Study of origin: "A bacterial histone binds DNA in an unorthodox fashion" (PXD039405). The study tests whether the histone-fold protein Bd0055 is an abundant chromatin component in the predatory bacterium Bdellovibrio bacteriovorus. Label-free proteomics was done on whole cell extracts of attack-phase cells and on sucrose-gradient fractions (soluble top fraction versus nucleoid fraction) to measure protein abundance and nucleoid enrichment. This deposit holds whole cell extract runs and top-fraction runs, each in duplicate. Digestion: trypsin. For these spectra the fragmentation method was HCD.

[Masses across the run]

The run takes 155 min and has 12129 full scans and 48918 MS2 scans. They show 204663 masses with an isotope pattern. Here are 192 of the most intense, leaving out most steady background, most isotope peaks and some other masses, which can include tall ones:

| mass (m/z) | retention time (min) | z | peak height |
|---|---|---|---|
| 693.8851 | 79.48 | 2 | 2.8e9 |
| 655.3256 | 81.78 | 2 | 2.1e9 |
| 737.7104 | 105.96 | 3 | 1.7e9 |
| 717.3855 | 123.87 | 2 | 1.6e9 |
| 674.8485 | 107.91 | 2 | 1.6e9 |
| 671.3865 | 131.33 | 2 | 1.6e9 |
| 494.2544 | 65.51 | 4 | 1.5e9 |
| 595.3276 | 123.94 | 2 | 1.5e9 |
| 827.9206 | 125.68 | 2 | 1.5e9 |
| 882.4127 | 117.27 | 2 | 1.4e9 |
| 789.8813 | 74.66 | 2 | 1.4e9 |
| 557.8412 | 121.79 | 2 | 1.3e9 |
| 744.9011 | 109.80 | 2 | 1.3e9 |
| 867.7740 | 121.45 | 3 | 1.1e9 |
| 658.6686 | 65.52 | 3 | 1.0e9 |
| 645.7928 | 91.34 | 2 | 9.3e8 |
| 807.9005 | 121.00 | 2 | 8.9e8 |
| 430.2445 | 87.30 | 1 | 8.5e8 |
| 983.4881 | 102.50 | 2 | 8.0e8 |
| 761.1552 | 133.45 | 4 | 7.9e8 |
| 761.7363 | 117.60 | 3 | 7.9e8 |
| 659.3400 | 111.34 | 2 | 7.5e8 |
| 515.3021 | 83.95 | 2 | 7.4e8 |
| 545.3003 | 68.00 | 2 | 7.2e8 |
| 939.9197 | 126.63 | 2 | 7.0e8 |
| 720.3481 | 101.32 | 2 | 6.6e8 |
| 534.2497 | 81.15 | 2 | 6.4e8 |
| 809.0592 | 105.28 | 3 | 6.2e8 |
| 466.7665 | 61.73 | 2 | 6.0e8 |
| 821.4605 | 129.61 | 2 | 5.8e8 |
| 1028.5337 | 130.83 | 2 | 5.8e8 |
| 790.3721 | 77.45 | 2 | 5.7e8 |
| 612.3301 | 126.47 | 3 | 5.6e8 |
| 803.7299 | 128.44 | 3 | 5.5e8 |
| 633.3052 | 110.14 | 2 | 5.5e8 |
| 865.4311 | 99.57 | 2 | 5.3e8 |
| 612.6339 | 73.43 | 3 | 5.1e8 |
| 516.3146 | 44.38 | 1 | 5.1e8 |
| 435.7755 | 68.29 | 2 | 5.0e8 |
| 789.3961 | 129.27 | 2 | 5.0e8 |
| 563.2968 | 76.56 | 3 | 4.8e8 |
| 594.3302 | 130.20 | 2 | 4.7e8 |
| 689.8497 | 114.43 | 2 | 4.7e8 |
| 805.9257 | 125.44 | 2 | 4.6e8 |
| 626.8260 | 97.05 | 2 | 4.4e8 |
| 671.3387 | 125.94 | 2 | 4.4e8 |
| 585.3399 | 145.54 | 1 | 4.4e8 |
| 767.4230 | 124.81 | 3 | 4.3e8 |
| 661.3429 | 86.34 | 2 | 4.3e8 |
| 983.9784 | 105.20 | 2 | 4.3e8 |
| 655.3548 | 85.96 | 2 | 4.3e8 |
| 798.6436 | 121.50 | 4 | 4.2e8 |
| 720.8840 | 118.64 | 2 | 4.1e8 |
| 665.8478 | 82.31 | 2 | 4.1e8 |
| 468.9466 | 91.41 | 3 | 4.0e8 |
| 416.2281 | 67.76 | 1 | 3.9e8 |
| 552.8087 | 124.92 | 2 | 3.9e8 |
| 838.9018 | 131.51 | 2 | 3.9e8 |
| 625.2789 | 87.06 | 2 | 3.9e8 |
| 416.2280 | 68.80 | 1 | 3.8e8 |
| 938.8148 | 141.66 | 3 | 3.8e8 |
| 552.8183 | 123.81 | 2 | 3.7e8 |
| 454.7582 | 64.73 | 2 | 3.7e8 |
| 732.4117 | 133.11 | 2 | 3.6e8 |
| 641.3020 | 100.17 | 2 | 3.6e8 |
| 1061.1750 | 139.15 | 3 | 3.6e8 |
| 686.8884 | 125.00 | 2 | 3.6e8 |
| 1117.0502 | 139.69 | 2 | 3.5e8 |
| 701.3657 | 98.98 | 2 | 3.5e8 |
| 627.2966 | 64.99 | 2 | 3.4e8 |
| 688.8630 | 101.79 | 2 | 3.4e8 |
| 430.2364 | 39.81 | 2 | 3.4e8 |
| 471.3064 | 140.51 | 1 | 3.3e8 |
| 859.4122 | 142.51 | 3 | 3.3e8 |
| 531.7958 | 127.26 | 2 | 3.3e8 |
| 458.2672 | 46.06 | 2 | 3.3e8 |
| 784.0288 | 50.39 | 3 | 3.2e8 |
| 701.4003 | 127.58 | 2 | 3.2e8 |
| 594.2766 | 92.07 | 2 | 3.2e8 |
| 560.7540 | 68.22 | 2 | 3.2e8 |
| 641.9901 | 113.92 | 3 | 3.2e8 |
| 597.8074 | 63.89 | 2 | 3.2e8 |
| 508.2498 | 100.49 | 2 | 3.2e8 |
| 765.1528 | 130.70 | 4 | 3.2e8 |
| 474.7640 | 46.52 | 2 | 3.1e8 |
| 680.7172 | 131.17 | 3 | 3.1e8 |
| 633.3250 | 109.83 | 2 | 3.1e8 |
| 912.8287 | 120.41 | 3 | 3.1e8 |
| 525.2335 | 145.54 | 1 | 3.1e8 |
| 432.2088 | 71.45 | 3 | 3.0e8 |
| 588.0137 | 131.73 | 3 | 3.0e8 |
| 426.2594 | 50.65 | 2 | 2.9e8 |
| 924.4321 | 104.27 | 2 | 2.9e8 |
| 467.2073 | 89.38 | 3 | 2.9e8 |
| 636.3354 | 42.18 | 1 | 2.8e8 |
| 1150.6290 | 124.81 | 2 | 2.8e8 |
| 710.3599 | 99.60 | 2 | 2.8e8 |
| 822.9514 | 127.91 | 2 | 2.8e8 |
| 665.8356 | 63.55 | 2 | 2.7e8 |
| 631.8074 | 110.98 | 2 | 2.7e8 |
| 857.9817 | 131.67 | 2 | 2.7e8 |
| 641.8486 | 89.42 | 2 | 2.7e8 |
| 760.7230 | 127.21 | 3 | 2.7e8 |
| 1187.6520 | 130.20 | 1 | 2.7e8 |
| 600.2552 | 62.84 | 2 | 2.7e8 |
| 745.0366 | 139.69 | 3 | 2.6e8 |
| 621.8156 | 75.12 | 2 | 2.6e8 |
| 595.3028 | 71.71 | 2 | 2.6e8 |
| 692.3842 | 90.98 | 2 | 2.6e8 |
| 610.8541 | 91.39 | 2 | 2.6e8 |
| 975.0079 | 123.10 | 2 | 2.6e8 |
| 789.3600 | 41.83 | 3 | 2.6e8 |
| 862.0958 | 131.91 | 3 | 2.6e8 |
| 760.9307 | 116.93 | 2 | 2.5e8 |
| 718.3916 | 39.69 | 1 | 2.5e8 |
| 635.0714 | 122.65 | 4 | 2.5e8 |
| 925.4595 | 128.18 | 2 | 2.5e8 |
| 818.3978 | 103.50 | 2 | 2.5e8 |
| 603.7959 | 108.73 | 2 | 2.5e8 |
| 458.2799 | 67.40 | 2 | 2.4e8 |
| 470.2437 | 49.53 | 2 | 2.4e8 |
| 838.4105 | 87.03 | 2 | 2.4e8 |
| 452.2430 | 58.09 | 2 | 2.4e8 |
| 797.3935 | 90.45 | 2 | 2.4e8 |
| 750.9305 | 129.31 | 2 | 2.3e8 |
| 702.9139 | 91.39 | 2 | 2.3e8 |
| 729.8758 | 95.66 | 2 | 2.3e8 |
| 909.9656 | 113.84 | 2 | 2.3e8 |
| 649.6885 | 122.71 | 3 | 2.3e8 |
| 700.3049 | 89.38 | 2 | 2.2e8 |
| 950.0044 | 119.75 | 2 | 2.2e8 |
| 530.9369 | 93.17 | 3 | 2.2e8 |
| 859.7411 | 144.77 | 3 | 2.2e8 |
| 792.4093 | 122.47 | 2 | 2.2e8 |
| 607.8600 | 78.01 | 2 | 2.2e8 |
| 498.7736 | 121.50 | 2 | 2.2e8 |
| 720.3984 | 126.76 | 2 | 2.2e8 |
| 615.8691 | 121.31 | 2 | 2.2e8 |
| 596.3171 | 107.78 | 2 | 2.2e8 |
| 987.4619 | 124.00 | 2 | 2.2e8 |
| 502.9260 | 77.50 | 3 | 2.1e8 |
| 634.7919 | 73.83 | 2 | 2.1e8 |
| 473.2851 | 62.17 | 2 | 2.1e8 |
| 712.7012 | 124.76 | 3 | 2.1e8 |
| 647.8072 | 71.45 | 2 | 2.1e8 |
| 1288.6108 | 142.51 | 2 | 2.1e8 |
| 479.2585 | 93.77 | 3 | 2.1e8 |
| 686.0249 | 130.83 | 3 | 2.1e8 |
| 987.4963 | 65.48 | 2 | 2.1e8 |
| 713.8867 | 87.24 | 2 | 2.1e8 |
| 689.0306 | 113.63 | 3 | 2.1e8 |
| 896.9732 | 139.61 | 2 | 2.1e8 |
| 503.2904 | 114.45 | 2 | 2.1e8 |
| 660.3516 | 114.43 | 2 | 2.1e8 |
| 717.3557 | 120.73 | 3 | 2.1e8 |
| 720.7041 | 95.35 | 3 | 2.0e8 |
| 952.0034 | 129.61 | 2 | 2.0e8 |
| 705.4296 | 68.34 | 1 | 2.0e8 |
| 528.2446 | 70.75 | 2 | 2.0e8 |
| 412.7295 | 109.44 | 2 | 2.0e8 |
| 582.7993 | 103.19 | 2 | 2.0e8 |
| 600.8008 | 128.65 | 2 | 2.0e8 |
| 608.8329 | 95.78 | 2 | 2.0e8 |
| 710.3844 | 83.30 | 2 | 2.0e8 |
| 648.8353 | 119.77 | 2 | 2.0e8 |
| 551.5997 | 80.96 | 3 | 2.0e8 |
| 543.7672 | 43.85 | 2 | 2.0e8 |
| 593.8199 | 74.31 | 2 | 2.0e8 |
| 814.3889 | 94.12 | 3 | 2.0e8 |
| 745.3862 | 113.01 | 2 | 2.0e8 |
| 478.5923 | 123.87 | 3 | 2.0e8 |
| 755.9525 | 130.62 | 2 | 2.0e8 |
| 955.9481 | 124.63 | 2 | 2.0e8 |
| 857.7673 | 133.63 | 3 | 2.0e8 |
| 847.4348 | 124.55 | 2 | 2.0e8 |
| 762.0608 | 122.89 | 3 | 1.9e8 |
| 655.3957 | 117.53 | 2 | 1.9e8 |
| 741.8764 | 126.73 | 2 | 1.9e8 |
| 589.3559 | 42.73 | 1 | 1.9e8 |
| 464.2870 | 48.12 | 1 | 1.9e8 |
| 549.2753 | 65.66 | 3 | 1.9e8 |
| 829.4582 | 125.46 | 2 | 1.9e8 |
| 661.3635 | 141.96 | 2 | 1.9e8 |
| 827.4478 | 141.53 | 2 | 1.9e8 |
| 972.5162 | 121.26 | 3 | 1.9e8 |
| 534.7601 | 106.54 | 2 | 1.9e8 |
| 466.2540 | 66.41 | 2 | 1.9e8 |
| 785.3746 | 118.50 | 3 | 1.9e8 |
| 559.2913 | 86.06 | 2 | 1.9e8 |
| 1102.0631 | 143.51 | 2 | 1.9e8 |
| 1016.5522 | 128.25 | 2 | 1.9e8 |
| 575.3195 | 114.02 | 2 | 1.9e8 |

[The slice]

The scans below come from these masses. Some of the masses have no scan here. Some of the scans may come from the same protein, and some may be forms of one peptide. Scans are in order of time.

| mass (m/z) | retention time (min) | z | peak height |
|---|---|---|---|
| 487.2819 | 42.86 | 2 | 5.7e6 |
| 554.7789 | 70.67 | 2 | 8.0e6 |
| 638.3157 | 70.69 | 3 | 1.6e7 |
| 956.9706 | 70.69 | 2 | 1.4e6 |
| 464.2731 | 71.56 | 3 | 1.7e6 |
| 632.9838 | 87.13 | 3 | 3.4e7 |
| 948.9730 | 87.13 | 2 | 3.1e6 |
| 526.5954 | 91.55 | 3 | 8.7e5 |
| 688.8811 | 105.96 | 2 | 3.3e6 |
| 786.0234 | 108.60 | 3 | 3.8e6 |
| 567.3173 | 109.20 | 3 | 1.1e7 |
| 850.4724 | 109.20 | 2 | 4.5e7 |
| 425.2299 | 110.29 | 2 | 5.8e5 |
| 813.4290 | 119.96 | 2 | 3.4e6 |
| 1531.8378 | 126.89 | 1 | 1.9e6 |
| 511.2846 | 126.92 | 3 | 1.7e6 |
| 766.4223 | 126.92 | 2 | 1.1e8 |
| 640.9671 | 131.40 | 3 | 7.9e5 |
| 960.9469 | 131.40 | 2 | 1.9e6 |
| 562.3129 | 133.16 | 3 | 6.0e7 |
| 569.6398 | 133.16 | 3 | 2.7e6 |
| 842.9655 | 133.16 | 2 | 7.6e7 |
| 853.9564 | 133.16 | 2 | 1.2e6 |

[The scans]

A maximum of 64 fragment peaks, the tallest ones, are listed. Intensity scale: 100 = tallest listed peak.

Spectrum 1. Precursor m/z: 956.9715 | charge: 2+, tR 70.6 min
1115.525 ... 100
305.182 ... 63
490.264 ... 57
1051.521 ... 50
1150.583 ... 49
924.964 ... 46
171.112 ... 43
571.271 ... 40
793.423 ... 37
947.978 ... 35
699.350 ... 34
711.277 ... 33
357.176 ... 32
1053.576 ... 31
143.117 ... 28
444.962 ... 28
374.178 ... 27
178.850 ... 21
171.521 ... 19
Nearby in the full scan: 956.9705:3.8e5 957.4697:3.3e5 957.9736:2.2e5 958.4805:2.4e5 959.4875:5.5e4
Explained peaks:
m/z 305.182: y3
m/z 490.264: y5
m/z 1115.525: y11
m/z 171.112: b2
m/z 699.350: b7
m/z 1051.521: y11-CH4SO
m/z 143.117: a2
m/z 924.964: precursor-CH4SO^2
Rank 1: AVVDAGWVGHGM(+15.99)QVGQTGK (prob. 90%)
Source protein: Electron transfer flavoprotein subunit alpha (etfA, Q6MRQ3)

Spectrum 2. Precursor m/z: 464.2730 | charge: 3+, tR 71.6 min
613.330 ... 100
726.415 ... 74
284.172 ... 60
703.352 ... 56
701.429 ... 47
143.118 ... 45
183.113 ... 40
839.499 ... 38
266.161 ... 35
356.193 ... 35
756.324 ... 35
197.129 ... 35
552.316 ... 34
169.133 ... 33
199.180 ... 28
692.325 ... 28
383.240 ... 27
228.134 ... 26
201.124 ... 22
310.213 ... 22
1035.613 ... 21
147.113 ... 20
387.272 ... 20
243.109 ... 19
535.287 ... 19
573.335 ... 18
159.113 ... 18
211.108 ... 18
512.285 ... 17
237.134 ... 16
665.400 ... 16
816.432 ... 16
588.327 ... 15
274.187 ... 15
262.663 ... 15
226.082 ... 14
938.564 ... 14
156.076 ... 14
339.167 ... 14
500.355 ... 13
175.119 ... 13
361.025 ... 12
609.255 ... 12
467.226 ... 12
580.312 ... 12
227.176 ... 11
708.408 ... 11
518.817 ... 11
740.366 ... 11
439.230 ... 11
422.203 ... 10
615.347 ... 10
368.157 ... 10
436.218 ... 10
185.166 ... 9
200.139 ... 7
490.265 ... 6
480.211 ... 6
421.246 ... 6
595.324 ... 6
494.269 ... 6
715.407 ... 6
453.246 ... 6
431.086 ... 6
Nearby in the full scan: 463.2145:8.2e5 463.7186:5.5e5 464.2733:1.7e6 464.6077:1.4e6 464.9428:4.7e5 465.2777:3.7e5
Explained peaks:
m/z 147.113: y1
m/z 284.172: y2
m/z 383.240: y3
m/z 512.285: y4
m/z 613.330: y5
m/z 726.415: y6
m/z 839.499: y7
m/z 938.564: y8
m/z 1035.613: y9
m/z 228.134: b2
m/z 356.193: b3
m/z 453.246: b4
m/z 552.316: b5
m/z 665.400: b6
m/z 266.161: y2-H2O
m/z 494.269: y4-H2O
m/z 595.324: y5-H2O
m/z 708.408: y6-H2O
m/z 573.335: y10-H2O^2
m/z 211.108: b2-NH3
m/z 339.167: b3-NH3
m/z 436.218: b4-NH3
m/z 535.287: b5-NH3
m/z 200.139: a2
m/z 169.133: internal-PV-CO
m/z 197.129: internal-PV
m/z 199.180: internal-II-CO
m/z 227.176: internal-II
m/z 237.134: internal-VH
m/z 243.109: internal-NQ
m/z 310.213: internal-PVI
m/z 439.230: internal-NQPV
m/z 467.226: internal-TEVH
Rank 1: LNQPVIITEVHK (prob. 99%)
Source protein: Uncharacterized protein (Bd2496, Q6MKB0)

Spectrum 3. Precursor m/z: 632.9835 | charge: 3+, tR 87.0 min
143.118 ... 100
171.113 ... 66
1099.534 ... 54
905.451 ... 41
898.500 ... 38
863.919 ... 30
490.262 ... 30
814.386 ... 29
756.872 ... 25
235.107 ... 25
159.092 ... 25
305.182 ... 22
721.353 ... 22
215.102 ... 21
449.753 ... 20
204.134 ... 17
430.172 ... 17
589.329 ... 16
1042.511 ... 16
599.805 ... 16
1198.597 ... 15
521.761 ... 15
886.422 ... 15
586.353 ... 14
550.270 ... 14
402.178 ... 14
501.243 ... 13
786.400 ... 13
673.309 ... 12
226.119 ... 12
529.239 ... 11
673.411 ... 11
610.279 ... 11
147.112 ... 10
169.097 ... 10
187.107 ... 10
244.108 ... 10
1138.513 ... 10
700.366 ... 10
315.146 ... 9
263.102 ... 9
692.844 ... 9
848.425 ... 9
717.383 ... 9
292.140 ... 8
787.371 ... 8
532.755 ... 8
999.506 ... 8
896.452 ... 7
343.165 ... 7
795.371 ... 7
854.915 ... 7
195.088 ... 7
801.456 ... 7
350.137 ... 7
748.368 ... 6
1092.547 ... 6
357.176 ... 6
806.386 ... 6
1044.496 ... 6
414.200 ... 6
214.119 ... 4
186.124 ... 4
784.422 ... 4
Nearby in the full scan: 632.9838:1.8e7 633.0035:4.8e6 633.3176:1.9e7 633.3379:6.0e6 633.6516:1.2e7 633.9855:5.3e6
Against scan 1, the neutral mass is about 16.00 Da lighter. Shared peaks include that scan's b2, y3 and y5. Moved by the same mass: that scan's y11 to 1099.534.
Explained peaks:
m/z 147.112: y1
m/z 204.134: y2
m/z 305.182: y3
m/z 490.262: y5
m/z 589.329: y6
m/z 717.383: y7
m/z 848.425: y8
m/z 905.451: y9
m/z 1042.511: y10
m/z 521.761: y10^2
m/z 1099.534: y11
m/z 550.270: y11^2
m/z 1198.597: y12
m/z 599.805: y12^2
m/z 692.844: y13^2
m/z 721.353: y14^2
m/z 756.872: y15^2
m/z 814.386: y16^2
m/z 863.919: y17^2
m/z 171.113: b2
m/z 186.124: y2-H2O
m/z 187.107: y2-NH3
m/z 700.366: y7-NH3
m/z 748.368: y15-NH3^2
m/z 854.915: y17-H2O^2
m/z 143.118: a2
m/z 195.088: internal-GH
m/z 215.102: internal-VD
m/z 244.108: internal-GW
m/z 315.146: internal-AGW
m/z 430.172: internal-DAGW
m/z 159.092: immonium W
Rank 1: AVVDAGWVGHGMQVGQTGK (prob. 99%)
Source protein: Electron transfer flavoprotein subunit alpha (etfA, Q6MRQ3)
Probable second peptide in the scan: VNPGHFYALPQSPQTLK (3+, m/z 633.00): b2 214.119, y5 586.353, b8 886.422, y8 898.500, b9 999.506

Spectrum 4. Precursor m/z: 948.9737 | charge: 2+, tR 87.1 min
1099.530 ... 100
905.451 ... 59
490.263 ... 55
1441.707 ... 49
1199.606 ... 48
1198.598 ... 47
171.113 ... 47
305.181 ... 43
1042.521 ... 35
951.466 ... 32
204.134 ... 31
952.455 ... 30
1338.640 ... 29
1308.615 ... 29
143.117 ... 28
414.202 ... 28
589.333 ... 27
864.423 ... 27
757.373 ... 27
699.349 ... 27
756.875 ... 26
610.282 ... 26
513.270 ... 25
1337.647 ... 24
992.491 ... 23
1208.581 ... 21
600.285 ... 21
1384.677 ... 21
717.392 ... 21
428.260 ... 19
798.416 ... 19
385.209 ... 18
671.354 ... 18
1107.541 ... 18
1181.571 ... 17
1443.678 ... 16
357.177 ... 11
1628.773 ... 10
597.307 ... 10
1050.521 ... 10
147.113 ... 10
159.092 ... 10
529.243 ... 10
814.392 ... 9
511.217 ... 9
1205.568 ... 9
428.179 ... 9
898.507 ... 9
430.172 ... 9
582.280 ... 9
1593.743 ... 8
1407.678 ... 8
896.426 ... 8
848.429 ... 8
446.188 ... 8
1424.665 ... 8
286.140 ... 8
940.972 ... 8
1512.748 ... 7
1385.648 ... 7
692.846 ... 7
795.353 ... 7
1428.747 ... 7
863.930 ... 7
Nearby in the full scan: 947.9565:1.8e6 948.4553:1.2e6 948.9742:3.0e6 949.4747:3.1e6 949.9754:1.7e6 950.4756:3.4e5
The same neutral mass as scan 3, at another charge and at about the same time. Recurring here: that scan's y9, y10, y11, y12, y13^2, y15^2, y16^2 and y17^2.
Explained peaks:
m/z 147.113: y1
m/z 204.134: y2
m/z 305.181: y3
m/z 490.263: y5
m/z 589.333: y6
m/z 717.392: y7
m/z 848.429: y8
m/z 905.451: y9
m/z 1042.521: y10
m/z 1099.530: y11
m/z 1198.598: y12
m/z 1384.677: y13
m/z 692.846: y13^2
m/z 1441.707: y14
m/z 1512.748: y15
m/z 756.875: y15^2
m/z 814.392: y16^2
m/z 863.930: y17^2
m/z 171.113: b2
m/z 385.209: b4
m/z 513.270: b6
m/z 699.349: b7
m/z 798.416: b8
m/z 992.491: b10
m/z 1308.615: b13
m/z 1407.678: b14
m/z 1181.571: y12-NH3
m/z 1424.665: y14-NH3
m/z 143.117: a2
m/z 671.354: a7
m/z 286.140: internal-VDA
m/z 430.172: internal-DAGW
m/z 159.092: immonium W
m/z 757.373: y15^2 13C
m/z 1199.606: y12 13C
Rank 1: AVVDAGWVGHGMQVGQTGK (prob. 99%)
Source protein: Electron transfer flavoprotein subunit alpha (etfA, Q6MRQ3)

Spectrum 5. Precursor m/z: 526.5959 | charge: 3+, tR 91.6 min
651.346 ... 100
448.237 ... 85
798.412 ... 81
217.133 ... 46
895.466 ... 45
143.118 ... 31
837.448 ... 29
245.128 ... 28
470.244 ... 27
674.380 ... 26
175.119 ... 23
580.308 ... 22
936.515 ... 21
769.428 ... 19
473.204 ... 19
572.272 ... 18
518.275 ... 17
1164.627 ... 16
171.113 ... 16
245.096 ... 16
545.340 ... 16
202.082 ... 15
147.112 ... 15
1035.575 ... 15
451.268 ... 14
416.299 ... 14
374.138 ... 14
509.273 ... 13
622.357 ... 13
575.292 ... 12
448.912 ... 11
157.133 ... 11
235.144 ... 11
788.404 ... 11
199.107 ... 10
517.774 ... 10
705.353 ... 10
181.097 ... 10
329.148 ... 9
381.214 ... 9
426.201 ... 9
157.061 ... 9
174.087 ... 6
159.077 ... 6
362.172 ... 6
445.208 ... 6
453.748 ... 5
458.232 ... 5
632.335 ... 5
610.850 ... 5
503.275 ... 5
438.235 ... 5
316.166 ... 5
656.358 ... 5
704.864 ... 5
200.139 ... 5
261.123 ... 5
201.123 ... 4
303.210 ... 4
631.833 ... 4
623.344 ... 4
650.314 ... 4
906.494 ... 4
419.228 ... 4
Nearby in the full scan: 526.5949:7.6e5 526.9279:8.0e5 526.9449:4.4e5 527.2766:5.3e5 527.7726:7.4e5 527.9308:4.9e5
Explained peaks:
m/z 147.112: y1
m/z 381.214: y3
m/z 438.235: y4
m/z 509.273: y5
m/z 622.357: y6
m/z 769.428: y7
m/z 906.494: y8
m/z 453.748: y8^2
m/z 517.774: y10^2
m/z 575.292: y11^2
m/z 631.833: y12^2
m/z 202.082: b2
m/z 174.087: a2
m/z 632.335: y12^2 13C
Rank 1: NSNLDGAHFLAGSFK (prob. 90%)
Source protein: Pentapeptide repeat-containing protein (Bd2867, Q6MJB4)
Probable second peptide in the scan: GTPFAEIYR (2+, m/z 527.27): b2 159.077, y1 175.119, y3 451.268, y4 580.308, y5 651.346, y6 798.412, y7 895.466

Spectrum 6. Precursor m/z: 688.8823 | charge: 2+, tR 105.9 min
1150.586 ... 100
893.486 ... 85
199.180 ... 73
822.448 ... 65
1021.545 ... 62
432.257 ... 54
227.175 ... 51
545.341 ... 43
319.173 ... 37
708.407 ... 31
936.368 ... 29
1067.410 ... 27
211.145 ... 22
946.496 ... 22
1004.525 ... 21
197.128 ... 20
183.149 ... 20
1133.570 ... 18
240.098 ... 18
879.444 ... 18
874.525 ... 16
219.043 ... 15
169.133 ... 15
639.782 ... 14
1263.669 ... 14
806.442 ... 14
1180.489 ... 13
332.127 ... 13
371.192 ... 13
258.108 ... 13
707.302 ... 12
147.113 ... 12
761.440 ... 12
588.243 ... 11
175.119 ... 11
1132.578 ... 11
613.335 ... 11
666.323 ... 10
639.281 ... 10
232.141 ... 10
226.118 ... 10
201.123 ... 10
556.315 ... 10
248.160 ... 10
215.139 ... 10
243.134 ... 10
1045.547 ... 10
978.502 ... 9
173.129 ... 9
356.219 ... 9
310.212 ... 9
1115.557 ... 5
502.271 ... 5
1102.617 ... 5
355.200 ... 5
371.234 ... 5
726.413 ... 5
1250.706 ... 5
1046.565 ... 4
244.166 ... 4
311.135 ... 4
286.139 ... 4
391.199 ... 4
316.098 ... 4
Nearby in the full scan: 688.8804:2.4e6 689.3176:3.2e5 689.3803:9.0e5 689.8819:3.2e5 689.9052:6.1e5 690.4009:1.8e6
Explained peaks:
m/z 175.119: y1
m/z 232.141: y2
m/z 319.173: y3
m/z 432.257: y4
m/z 545.341: y5
m/z 708.407: y6
m/z 822.448: y7
m/z 893.486: y8
m/z 1021.545: y9
m/z 1150.586: y10
m/z 1263.669: y11
m/z 227.175: b2
m/z 356.219: b3
m/z 1004.525: y9-NH3
m/z 502.271: y9-H2O^2
m/z 1132.578: y10-H2O
m/z 1133.570: y10-NH3
m/z 199.180: a2
m/z 173.129: internal-LS-CO
m/z 201.123: internal-LS
m/z 215.139: internal-LE-CO
m/z 240.098: internal-EQ-H2O
m/z 243.134: internal-LE
m/z 258.108: internal-EQ
m/z 371.192: internal-LEQ
m/z 391.199: internal-NYI
Rank 1: ILEQANYILSGR (prob. 99%)
Source protein: Uncharacterized protein (Bd2496, Q6MKB0)

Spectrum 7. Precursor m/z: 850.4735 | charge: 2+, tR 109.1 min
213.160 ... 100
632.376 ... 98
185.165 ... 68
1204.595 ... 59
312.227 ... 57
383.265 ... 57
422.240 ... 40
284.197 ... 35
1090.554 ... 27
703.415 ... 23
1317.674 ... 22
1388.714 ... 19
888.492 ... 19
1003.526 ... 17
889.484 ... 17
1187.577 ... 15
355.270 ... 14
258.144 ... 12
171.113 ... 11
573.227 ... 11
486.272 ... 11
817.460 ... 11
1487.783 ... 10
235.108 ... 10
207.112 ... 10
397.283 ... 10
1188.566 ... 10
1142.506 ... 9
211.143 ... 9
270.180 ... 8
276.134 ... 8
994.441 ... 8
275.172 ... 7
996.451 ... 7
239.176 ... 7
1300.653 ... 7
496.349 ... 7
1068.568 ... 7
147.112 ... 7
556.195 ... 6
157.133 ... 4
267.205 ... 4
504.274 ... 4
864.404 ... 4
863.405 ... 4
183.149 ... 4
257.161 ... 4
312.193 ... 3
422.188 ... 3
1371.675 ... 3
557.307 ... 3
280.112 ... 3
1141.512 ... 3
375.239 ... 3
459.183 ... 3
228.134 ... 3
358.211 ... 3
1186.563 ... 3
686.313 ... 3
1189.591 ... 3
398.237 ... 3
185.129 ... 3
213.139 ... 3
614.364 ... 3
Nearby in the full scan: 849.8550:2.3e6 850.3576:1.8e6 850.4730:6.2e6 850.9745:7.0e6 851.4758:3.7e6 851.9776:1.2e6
Explained peaks:
m/z 147.112: y1
m/z 275.172: y2
m/z 422.240: y3
m/z 632.376: y5
m/z 703.415: y6
m/z 817.460: y7
m/z 888.492: y8
m/z 1003.526: y9
m/z 1090.554: y10
m/z 1204.595: y11
m/z 1317.674: y12
m/z 1388.714: y13
m/z 1487.783: y14
m/z 213.160: b2
m/z 312.227: b3
m/z 383.265: b4
m/z 496.349: b5
m/z 1068.568: b11
m/z 257.161: y2-H2O
m/z 258.144: y2-NH3
m/z 1187.577: y11-NH3
m/z 1300.653: y12-NH3
m/z 185.165: a2
m/z 355.270: a4
m/z 157.133: internal-AI-CO
m/z 171.113: internal-VA
m/z 183.149: internal-PI-CO
m/z 185.129: internal-AI
m/z 211.143: internal-PI
m/z 228.134: internal-IN
m/z 276.134: internal-FQ
m/z 284.197: internal-IVA
m/z 358.211: internal-PIF
m/z 397.283: internal-IVAI
m/z 398.237: internal-VAIN
m/z 486.272: internal-PIFQ
Rank 1: VIVAINSDANAPIFQK (prob. 99%)
Source protein: Electron transfer flavoprotein subunit alpha (etfA, Q6MRQ3)

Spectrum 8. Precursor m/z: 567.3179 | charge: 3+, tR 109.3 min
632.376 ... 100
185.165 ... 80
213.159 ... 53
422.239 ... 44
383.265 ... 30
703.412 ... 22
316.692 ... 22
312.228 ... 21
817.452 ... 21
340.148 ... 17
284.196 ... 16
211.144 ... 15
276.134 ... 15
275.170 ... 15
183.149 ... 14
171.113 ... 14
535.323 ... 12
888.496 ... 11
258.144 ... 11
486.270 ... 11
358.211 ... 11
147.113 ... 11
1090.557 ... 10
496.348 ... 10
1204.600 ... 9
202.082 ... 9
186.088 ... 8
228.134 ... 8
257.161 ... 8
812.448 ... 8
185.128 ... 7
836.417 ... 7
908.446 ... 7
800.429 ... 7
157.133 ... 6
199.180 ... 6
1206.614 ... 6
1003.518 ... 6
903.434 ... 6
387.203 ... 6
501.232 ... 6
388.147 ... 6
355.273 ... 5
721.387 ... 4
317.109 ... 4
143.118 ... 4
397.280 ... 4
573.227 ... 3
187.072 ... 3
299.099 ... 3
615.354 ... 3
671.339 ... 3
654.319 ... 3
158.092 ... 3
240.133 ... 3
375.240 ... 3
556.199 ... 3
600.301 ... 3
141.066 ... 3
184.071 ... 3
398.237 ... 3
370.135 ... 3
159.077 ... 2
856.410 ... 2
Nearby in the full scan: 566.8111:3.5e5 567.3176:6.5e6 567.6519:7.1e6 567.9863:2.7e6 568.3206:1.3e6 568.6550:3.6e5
Same neutral mass as scan 7, at another charge and at about the same time. Shared peaks include scan 7's y3, y5, y6, y7, y8, y9, y10 and y11.
Explained peaks:
m/z 147.113: y1
m/z 275.170: y2
m/z 422.239: y3
m/z 535.323: y4
m/z 632.376: y5
m/z 316.692: y5^2
m/z 703.412: y6
m/z 817.452: y7
m/z 888.496: y8
m/z 1003.518: y9
m/z 1090.557: y10
m/z 1204.600: y11
m/z 213.159: b2
m/z 312.228: b3
m/z 383.265: b4
m/z 496.348: b5
m/z 812.448: b8
m/z 257.161: y2-H2O
m/z 258.144: y2-NH3
m/z 615.354: y5-NH3
m/z 800.429: y7-NH3
m/z 185.165: a2
m/z 355.273: a4
m/z 143.118: internal-VA-CO
m/z 157.133: internal-AI-CO
m/z 158.092: internal-AN-CO
m/z 159.077: internal-DA-CO
m/z 171.113: internal-VA
m/z 183.149: internal-PI-CO
m/z 184.071: internal-NS-H2O
m/z 185.128: internal-AI
m/z 186.088: internal-AN
m/z 187.072: internal-DA
m/z 202.082: internal-NS
m/z 211.144: internal-PI
m/z 228.134: internal-IN
m/z 276.134: internal-FQ
m/z 284.196: internal-IVA
m/z 299.099: internal-NSD-H2O
m/z 317.109: internal-NSD
m/z 358.211: internal-PIF
m/z 388.147: internal-NSDA
m/z 397.280: internal-IVAI
m/z 398.237: internal-VAIN
m/z 486.270: internal-PIFQ
Rank 1: VIVAINSDANAPIFQK (prob. 99%)
Source protein: Electron transfer flavoprotein subunit alpha (etfA, Q6MRQ3)

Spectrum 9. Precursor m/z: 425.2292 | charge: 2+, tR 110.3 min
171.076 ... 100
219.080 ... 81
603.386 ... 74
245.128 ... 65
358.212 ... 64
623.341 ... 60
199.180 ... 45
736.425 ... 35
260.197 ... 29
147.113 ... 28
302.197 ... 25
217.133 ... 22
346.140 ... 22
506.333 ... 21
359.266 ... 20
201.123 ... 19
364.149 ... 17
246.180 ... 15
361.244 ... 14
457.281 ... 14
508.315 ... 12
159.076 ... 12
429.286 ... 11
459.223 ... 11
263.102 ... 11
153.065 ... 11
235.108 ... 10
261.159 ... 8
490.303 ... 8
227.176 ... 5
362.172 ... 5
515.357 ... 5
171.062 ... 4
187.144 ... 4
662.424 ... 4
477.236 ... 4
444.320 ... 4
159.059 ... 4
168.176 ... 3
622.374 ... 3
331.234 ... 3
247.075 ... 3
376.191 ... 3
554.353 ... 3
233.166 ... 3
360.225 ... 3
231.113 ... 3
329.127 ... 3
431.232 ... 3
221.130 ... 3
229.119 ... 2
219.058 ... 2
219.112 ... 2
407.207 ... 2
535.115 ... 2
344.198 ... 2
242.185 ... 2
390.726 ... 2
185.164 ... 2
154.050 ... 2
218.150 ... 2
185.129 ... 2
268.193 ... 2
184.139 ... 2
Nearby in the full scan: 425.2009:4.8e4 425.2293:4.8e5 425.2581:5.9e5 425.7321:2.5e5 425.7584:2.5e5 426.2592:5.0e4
Explained peaks:
m/z 147.113: y1
m/z 246.180: y2
m/z 359.266: y3
m/z 506.333: y4
m/z 603.386: y5
m/z 302.197: y5^2
m/z 247.075: b2
m/z 219.080: a2
m/z 358.212: internal-PFL
m/z 457.281: internal-PFLV
Rank 1: DMPFLVK (prob. 95%)
Source protein: Uncharacterized protein (Bd2496, Q6MKB0)
Probable second peptide in the scan: LLDFTLK (2+, m/z 425.26): b2 227.176, y2 260.197, y3 361.244, y4 508.315, y5 623.341, y6 736.425

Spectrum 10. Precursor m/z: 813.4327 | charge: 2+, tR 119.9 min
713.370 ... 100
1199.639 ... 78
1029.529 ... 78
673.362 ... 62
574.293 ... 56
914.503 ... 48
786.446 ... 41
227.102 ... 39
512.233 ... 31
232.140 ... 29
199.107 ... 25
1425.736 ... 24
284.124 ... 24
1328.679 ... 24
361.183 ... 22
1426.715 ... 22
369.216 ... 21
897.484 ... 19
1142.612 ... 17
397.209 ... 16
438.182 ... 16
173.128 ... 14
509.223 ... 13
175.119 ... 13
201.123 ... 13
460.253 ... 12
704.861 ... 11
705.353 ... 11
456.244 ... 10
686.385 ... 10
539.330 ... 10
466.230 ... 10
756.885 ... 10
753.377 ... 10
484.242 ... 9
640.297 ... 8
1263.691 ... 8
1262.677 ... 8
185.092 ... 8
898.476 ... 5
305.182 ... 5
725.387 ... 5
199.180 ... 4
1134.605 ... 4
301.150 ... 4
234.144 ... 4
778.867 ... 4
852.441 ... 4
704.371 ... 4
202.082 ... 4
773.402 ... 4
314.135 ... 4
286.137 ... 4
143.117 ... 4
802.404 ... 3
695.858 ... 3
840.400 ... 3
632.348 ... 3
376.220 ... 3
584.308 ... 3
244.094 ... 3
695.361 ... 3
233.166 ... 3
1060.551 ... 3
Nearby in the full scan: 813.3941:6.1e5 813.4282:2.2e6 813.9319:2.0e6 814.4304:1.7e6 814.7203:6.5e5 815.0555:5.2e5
Explained peaks:
m/z 175.119: y1
m/z 232.140: y2
m/z 361.183: y3
m/z 460.253: y4
m/z 574.293: y5
m/z 673.362: y6
m/z 786.446: y7
m/z 914.503: y8
m/z 1029.529: y9
m/z 1142.612: y10
m/z 1199.639: y11
m/z 1328.679: y12
m/z 1425.736: y13
m/z 713.370: y13^2
m/z 756.885: y14^2
m/z 201.123: b2
m/z 484.242: b5
m/z 897.484: y8-NH3
m/z 704.861: y13-NH3^2
m/z 466.230: b5-H2O
m/z 173.128: a2
m/z 456.244: a5
m/z 185.092: internal-SP
m/z 199.107: internal-PE-CO
m/z 227.102: internal-PE
m/z 244.094: internal-DQ
m/z 284.124: internal-PEG
m/z 286.137: internal-GLD
m/z 314.135: internal-SPE
m/z 397.209: internal-PEGL
m/z 512.233: internal-PEGLD
m/z 640.297: internal-PEGLDQ
Rank 1: ISPEGLDQLVNVEGR (prob. 90%)
Source protein: Uncharacterized protein (Bd2496, Q6MKB0)

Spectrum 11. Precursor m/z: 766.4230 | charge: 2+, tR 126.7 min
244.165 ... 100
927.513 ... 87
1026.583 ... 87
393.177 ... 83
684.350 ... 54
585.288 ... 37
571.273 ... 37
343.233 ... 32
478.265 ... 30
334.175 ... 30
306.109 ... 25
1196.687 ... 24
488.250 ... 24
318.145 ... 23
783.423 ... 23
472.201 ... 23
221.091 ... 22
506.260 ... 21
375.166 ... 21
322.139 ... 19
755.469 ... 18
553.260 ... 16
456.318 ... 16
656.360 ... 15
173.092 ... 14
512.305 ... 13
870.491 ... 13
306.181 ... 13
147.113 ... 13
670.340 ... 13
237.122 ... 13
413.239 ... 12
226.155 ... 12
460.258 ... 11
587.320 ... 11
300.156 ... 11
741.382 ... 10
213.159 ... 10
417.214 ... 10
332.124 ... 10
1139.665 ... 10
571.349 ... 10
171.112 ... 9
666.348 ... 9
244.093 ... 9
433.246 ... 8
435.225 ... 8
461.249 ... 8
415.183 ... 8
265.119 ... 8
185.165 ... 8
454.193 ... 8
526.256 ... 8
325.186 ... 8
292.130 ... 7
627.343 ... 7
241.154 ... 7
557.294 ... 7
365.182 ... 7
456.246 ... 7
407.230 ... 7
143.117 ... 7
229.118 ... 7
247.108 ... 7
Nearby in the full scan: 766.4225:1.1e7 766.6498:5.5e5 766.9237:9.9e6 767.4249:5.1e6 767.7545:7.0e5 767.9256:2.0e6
Explained peaks:
m/z 147.113: y1
m/z 244.165: y2
m/z 343.233: y3
m/z 456.318: y4
m/z 571.349: y5
m/z 755.469: y7
m/z 870.491: y8
m/z 927.513: y9
m/z 1026.583: y10
m/z 1139.665: y11
m/z 1196.687: y12
m/z 173.092: b2
m/z 393.177: b4
m/z 506.260: b5
m/z 226.155: y2-H2O
m/z 318.145: b3-H2O
m/z 375.166: b4-H2O
m/z 488.250: b5-H2O
m/z 587.320: b6-H2O
m/z 365.182: a4
m/z 478.265: a5
m/z 143.117: internal-GI-CO
m/z 171.112: internal-GI
m/z 185.165: internal-IV-CO
m/z 213.159: internal-IV
m/z 221.091: internal-YG
m/z 229.118: internal-LD
m/z 237.122: internal-TY-CO
m/z 244.093: internal-GDA
m/z 247.108: internal-TY-H2O
m/z 265.119: internal-TY
m/z 300.156: internal-DAL
m/z 322.139: internal-TYG
m/z 334.175: internal-YGI
m/z 413.239: internal-ALDI
m/z 415.183: internal-DALD
m/z 433.246: internal-YGIV
m/z 435.225: internal-TYGI
Rank 1: ATYGIVGDALDIVPK (prob. 99%)
Source protein: Electron transfer flavoprotein subunit alpha (etfA, Q6MRQ3)

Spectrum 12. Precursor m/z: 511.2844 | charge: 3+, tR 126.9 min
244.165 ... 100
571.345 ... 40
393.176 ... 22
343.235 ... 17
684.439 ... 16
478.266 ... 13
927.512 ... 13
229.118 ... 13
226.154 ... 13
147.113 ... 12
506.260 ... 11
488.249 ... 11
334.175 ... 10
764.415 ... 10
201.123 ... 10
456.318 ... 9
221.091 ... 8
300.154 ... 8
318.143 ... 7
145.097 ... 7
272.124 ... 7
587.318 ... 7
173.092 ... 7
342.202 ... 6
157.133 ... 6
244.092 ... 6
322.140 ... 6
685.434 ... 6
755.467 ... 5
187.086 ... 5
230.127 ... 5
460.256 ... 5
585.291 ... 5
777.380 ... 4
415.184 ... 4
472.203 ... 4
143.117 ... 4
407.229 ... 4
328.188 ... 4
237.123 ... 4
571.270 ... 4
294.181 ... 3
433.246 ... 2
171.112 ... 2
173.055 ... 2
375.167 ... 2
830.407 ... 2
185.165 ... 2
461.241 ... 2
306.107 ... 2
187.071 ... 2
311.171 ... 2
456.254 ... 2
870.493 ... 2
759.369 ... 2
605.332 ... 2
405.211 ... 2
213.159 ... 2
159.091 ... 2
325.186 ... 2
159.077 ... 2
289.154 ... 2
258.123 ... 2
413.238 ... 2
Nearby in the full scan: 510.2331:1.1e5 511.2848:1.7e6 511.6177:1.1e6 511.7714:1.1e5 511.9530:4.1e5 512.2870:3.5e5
The same neutral mass as scan 11, in a different charge state and at about the same time. Shared peaks include that scan's y1, y2, y3, y4, y5, y7, y8 and y9.
Explained peaks:
m/z 147.113: y1
m/z 244.165: y2
m/z 343.235: y3
m/z 456.318: y4
m/z 571.345: y5
m/z 755.467: y7
m/z 870.493: y8
m/z 927.512: y9
m/z 173.092: b2
m/z 393.176: b4
m/z 506.260: b5
m/z 605.332: b6
m/z 777.380: b8
m/z 226.154: y2-H2O
m/z 318.143: b3-H2O
m/z 375.167: b4-H2O
m/z 488.249: b5-H2O
m/z 587.318: b6-H2O
m/z 759.369: b8-H2O
m/z 830.407: b9-H2O
m/z 145.097: a2
m/z 478.266: a5
m/z 143.117: internal-GI-CO
m/z 159.077: internal-DA-CO
m/z 171.112: internal-GI
m/z 173.055: internal-GD
m/z 185.165: internal-IV-CO
m/z 187.071: internal-DA
m/z 201.123: internal-LD-CO
m/z 213.159: internal-IV
m/z 221.091: internal-YG
m/z 229.118: internal-LD
m/z 244.092: internal-GDA
m/z 272.124: internal-VGD
m/z 300.154: internal-DAL
m/z 322.140: internal-TYG
m/z 328.188: internal-DIV
m/z 334.175: internal-YGI
m/z 342.202: internal-LDI
m/z 413.238: internal-ALDI
m/z 415.184: internal-DALD
m/z 433.246: internal-YGIV
Rank 1: ATYGIVGDALDIVPK (prob. 99%)
Source protein: Electron transfer flavoprotein subunit alpha (etfA, Q6MRQ3)

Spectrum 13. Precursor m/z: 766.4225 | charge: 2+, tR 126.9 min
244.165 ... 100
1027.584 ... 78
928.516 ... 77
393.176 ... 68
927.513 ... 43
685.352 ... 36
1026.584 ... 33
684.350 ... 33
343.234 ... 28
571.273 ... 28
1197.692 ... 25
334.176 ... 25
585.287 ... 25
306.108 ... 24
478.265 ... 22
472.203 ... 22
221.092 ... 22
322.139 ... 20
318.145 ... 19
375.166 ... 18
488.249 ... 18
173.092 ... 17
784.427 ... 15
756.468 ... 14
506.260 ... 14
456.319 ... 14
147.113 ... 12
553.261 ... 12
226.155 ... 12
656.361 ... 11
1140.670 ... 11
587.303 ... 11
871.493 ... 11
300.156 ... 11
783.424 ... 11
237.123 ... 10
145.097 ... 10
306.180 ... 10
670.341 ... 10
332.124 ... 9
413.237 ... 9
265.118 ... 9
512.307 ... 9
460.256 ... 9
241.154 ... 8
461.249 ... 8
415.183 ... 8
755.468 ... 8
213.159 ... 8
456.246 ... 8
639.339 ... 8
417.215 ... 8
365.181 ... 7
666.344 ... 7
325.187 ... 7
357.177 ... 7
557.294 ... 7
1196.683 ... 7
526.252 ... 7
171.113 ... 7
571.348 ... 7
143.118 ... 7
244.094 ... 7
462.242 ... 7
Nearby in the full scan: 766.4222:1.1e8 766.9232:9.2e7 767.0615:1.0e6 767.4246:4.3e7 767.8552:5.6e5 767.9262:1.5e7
The same neutral mass as scan 12, in a different charge state and at about the same time. Shared peaks include that scan's b5, y1, y2, y3, y4, y5, y7 and y9.
Explained peaks:
m/z 147.113: y1
m/z 244.165: y2
m/z 343.234: y3
m/z 456.319: y4
m/z 571.348: y5
m/z 755.468: y7
m/z 927.513: y9
m/z 1026.584: y10
m/z 1196.683: y12
m/z 173.092: b2
m/z 393.176: b4
m/z 506.260: b5
m/z 226.155: y2-H2O
m/z 318.145: b3-H2O
m/z 375.166: b4-H2O
m/z 488.249: b5-H2O
m/z 145.097: a2
m/z 365.181: a4
m/z 478.265: a5
m/z 244.094: internal-GDA
m/z 300.156: internal-DAL
m/z 322.139: internal-TYG
m/z 334.176: internal-YGI
m/z 357.177: internal-GDAL
m/z 413.237: internal-ALDI
m/z 415.183: internal-DALD
Rank 1: ATYGIVGDALDIVPK (prob. 99%)
Source protein: Electron transfer flavoprotein subunit alpha (etfA, Q6MRQ3)

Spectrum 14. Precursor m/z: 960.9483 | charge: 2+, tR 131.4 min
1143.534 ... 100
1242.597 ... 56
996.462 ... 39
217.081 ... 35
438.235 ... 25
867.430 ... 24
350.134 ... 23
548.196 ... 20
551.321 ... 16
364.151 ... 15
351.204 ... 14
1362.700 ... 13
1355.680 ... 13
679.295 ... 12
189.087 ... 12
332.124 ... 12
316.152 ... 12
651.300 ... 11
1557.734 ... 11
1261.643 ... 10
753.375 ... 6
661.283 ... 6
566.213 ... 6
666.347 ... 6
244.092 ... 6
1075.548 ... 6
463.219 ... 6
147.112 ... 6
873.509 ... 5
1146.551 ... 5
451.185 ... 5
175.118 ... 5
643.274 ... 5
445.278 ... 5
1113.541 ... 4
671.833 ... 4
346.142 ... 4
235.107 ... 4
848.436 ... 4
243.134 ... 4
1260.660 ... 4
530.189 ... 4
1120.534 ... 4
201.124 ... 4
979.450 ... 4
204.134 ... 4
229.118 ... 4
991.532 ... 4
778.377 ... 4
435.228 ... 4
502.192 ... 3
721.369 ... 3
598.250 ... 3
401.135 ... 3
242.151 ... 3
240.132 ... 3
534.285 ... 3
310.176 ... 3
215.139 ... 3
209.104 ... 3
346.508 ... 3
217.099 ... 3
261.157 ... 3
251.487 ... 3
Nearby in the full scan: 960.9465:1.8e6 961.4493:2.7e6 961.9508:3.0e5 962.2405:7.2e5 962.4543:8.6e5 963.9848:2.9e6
Explained peaks:
m/z 147.112: y1
m/z 351.204: y3
m/z 438.235: y4
m/z 551.321: y5
m/z 666.347: y6
m/z 753.375: y7
m/z 867.430: y8
m/z 996.462: y9
m/z 1143.534: y10
m/z 1242.597: y11
m/z 1355.680: y12
m/z 1557.734: y14
m/z 217.081: b2
m/z 364.151: b3
m/z 451.185: b4
m/z 566.213: b5
m/z 679.295: b6
m/z 778.377: b7
m/z 534.285: y5-NH3
m/z 979.450: y9-NH3
m/z 346.142: b3-H2O
m/z 548.196: b5-H2O
m/z 661.283: b6-H2O
m/z 189.087: a2
m/z 651.300: a6
m/z 201.124: internal-LS
m/z 217.099: internal-FS-H2O
m/z 229.118: internal-DL
m/z 235.107: internal-FS
m/z 244.092: internal-EN
m/z 316.152: internal-SDL
m/z 332.124: internal-FSD-H2O
m/z 350.134: internal-FSD
m/z 463.219: internal-FSDL
Rank 1: SEFSDLVFENSDLSGFK (prob. 99%)
Source protein: Pentapeptide repeat-containing protein (Bd2867, Q6MJB4)

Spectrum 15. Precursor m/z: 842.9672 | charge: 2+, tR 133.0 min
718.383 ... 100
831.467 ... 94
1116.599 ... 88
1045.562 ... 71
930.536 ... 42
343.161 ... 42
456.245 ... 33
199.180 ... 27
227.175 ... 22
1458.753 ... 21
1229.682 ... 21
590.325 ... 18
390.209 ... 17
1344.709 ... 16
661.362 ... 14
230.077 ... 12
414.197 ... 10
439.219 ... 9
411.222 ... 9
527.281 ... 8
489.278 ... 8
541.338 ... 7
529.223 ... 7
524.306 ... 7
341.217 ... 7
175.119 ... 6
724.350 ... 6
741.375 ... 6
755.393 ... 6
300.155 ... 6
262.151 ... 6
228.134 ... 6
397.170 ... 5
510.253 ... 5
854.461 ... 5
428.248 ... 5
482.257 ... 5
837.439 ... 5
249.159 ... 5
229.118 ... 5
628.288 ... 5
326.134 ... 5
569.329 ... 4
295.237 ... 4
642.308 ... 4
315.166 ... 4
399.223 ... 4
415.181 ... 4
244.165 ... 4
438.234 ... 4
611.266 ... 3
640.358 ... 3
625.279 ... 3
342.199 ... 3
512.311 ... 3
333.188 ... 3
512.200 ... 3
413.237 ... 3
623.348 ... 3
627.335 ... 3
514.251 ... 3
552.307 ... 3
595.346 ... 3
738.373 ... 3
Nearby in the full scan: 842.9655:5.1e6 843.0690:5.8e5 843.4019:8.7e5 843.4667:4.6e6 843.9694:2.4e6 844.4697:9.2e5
Explained peaks:
m/z 175.119: y1
m/z 262.151: y2
m/z 333.188: y3
m/z 390.209: y4
m/z 489.278: y5
m/z 590.325: y6
m/z 661.362: y7
m/z 718.383: y8
m/z 831.467: y9
m/z 930.536: y10
m/z 1045.562: y11
m/z 1116.599: y12
m/z 1229.682: y13
m/z 1344.709: y14
m/z 1458.753: y15
m/z 227.175: b2
m/z 341.217: b3
m/z 456.245: b4
m/z 569.329: b5
m/z 755.393: b7
m/z 854.461: b8
m/z 438.234: b4-H2O
m/z 439.219: b4-NH3
m/z 552.307: b5-NH3
m/z 837.439: b8-NH3
m/z 199.180: a2
m/z 428.248: a4
m/z 228.134: internal-LN
m/z 229.118: internal-DL
m/z 230.077: internal-ND
m/z 300.155: internal-DLA
m/z 315.166: internal-VGAS
m/z 343.161: internal-LND
m/z 399.223: internal-LADV
m/z 414.197: internal-NDLA
m/z 415.181: internal-DLAD
Rank 1: ILNDLADVLGATVGASR (prob. 99%)
Source protein: Electron transfer flavoprotein subunit alpha (etfA, Q6MRQ3)

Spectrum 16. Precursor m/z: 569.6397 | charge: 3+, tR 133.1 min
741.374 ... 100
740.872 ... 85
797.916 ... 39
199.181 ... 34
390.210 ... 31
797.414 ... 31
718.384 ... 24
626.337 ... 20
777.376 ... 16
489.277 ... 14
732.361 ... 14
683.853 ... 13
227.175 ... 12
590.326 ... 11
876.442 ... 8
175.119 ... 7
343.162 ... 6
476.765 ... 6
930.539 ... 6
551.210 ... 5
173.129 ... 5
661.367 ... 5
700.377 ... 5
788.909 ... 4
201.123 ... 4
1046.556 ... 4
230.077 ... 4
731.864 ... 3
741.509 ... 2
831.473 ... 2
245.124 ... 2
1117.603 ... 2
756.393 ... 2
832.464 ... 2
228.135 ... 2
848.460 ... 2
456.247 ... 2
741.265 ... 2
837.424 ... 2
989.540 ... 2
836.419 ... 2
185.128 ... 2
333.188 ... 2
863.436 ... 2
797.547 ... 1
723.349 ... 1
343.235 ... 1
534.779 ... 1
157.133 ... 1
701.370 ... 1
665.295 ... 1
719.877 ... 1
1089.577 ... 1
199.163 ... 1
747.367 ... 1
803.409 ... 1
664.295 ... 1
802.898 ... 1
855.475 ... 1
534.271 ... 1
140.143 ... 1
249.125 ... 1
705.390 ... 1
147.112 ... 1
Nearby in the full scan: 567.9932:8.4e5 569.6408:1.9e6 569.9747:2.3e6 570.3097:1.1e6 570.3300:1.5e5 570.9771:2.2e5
Relative to scan 15, the neutral mass is about 21.98 Da heavier. Recurring here: that scan's y3, y4, y5, y6, y7, y8, y9 and y10. Moved by the same mass: scan 15's b7 to 777.376, b8 to 876.442.
Explained peaks:
m/z 175.119: y1
m/z 333.188: y3
m/z 390.210: y4
m/z 489.277: y5
m/z 590.326: y6
m/z 661.367: y7
m/z 718.384: y8
m/z 831.473: y9
m/z 930.539: y10
m/z 534.271: y11^2
m/z 626.337: y13^2
m/z 683.853: y14^2
m/z 740.872: y15^2
m/z 797.414: y16^2
m/z 227.175: b2
m/z 456.247: b4
m/z 777.376: b7
m/z 876.442: b8
m/z 989.540: b9
m/z 1046.556: b10
m/z 1117.603: b11
m/z 245.124: y2-NH3
m/z 700.377: y8-H2O
m/z 731.864: y15-H2O^2
m/z 732.361: y15-NH3^2
m/z 788.909: y16-NH3^2
m/z 199.181: a2
m/z 157.133: internal-LA-CO
m/z 173.129: internal-TV-CO
m/z 185.128: internal-LA
m/z 201.123: internal-TV
m/z 228.135: internal-LN
m/z 230.077: internal-ND
m/z 343.162: internal-LND
m/z 741.374: y15^2 13C
m/z 797.916: y16^2 13C
Rank 1: ILNDLADVLGATVGASR + a sodium ion in place of a proton (+21.982 Da) (site open) (prob. 90%)
Source protein: Electron transfer flavoprotein subunit alpha (etfA, Q6MRQ3)

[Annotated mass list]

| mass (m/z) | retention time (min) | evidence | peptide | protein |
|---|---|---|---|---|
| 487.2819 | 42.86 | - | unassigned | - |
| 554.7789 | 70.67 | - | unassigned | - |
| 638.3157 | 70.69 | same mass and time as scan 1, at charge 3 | AVVDAGWVGHGM(+15.99)QVGQTGK | etfA |
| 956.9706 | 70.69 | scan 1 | AVVDAGWVGHGM(+15.99)QVGQTGK | etfA |
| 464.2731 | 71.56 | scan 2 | LNQPVIITEVHK | Uncharacterized protein (Q6MKB0) |
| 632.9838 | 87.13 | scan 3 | AVVDAGWVGHGMQVGQTGK | etfA |
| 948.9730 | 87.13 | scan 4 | AVVDAGWVGHGMQVGQTGK | etfA |
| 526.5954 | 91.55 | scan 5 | NSNLDGAHFLAGSFK | Pentapeptide repeat-containing protein (Q6MJB4) |
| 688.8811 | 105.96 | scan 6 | ILEQANYILSGR | Uncharacterized protein (Q6MKB0) |
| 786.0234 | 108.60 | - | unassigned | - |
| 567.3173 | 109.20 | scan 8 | VIVAINSDANAPIFQK | etfA |
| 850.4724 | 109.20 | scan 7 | VIVAINSDANAPIFQK | etfA |
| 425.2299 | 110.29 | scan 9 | DMPFLVK | Uncharacterized protein (Q6MKB0) |
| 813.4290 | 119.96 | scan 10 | ISPEGLDQLVNVEGR | Uncharacterized protein (Q6MKB0) |
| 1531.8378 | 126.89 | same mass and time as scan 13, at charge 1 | ATYGIVGDALDIVPK | etfA |
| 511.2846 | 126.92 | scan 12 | ATYGIVGDALDIVPK | etfA |
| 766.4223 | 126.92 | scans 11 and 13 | ATYGIVGDALDIVPK | etfA |
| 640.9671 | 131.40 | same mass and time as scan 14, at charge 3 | SEFSDLVFENSDLSGFK | Pentapeptide repeat-containing protein (Q6MJB4) |
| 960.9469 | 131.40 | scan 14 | SEFSDLVFENSDLSGFK | Pentapeptide repeat-containing protein (Q6MJB4) |
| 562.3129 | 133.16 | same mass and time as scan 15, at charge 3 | ILNDLADVLGATVGASR | etfA |
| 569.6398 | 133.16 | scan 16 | ILNDLADVLGATVGASR, carrying a sodium ion in place of a proton (+21.982 Da) at an undetermined site | etfA |
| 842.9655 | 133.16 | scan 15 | ILNDLADVLGATVGASR | etfA |
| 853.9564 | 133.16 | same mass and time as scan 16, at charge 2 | ILNDLADVLGATVGASR with a sodium ion in place of a proton (+21.982 Da) (unlocalised) | etfA |

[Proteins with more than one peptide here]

- Scans 1, 3, 4, 7, 8, 11, 12, 13, 15 and 16: 4 peptides of Electron transfer flavoprotein subunit alpha (etfA, Q6MRQ3). These scans cover residues 219-254 and 281-311 of its 322 residues.
- Scans 2, 6, 9 and 10: 4 peptides of Uncharacterized protein (Bd2496, Q6MKB0). These scans cover residues 100-106, 116-130 and 178-201 of its 247 residues.
- Scans 5 and 14: 2 peptides of Pentapeptide repeat-containing protein (Bd2867, Q6MJB4). These scans cover residues 93-109 and 122-136 of its 184 residues.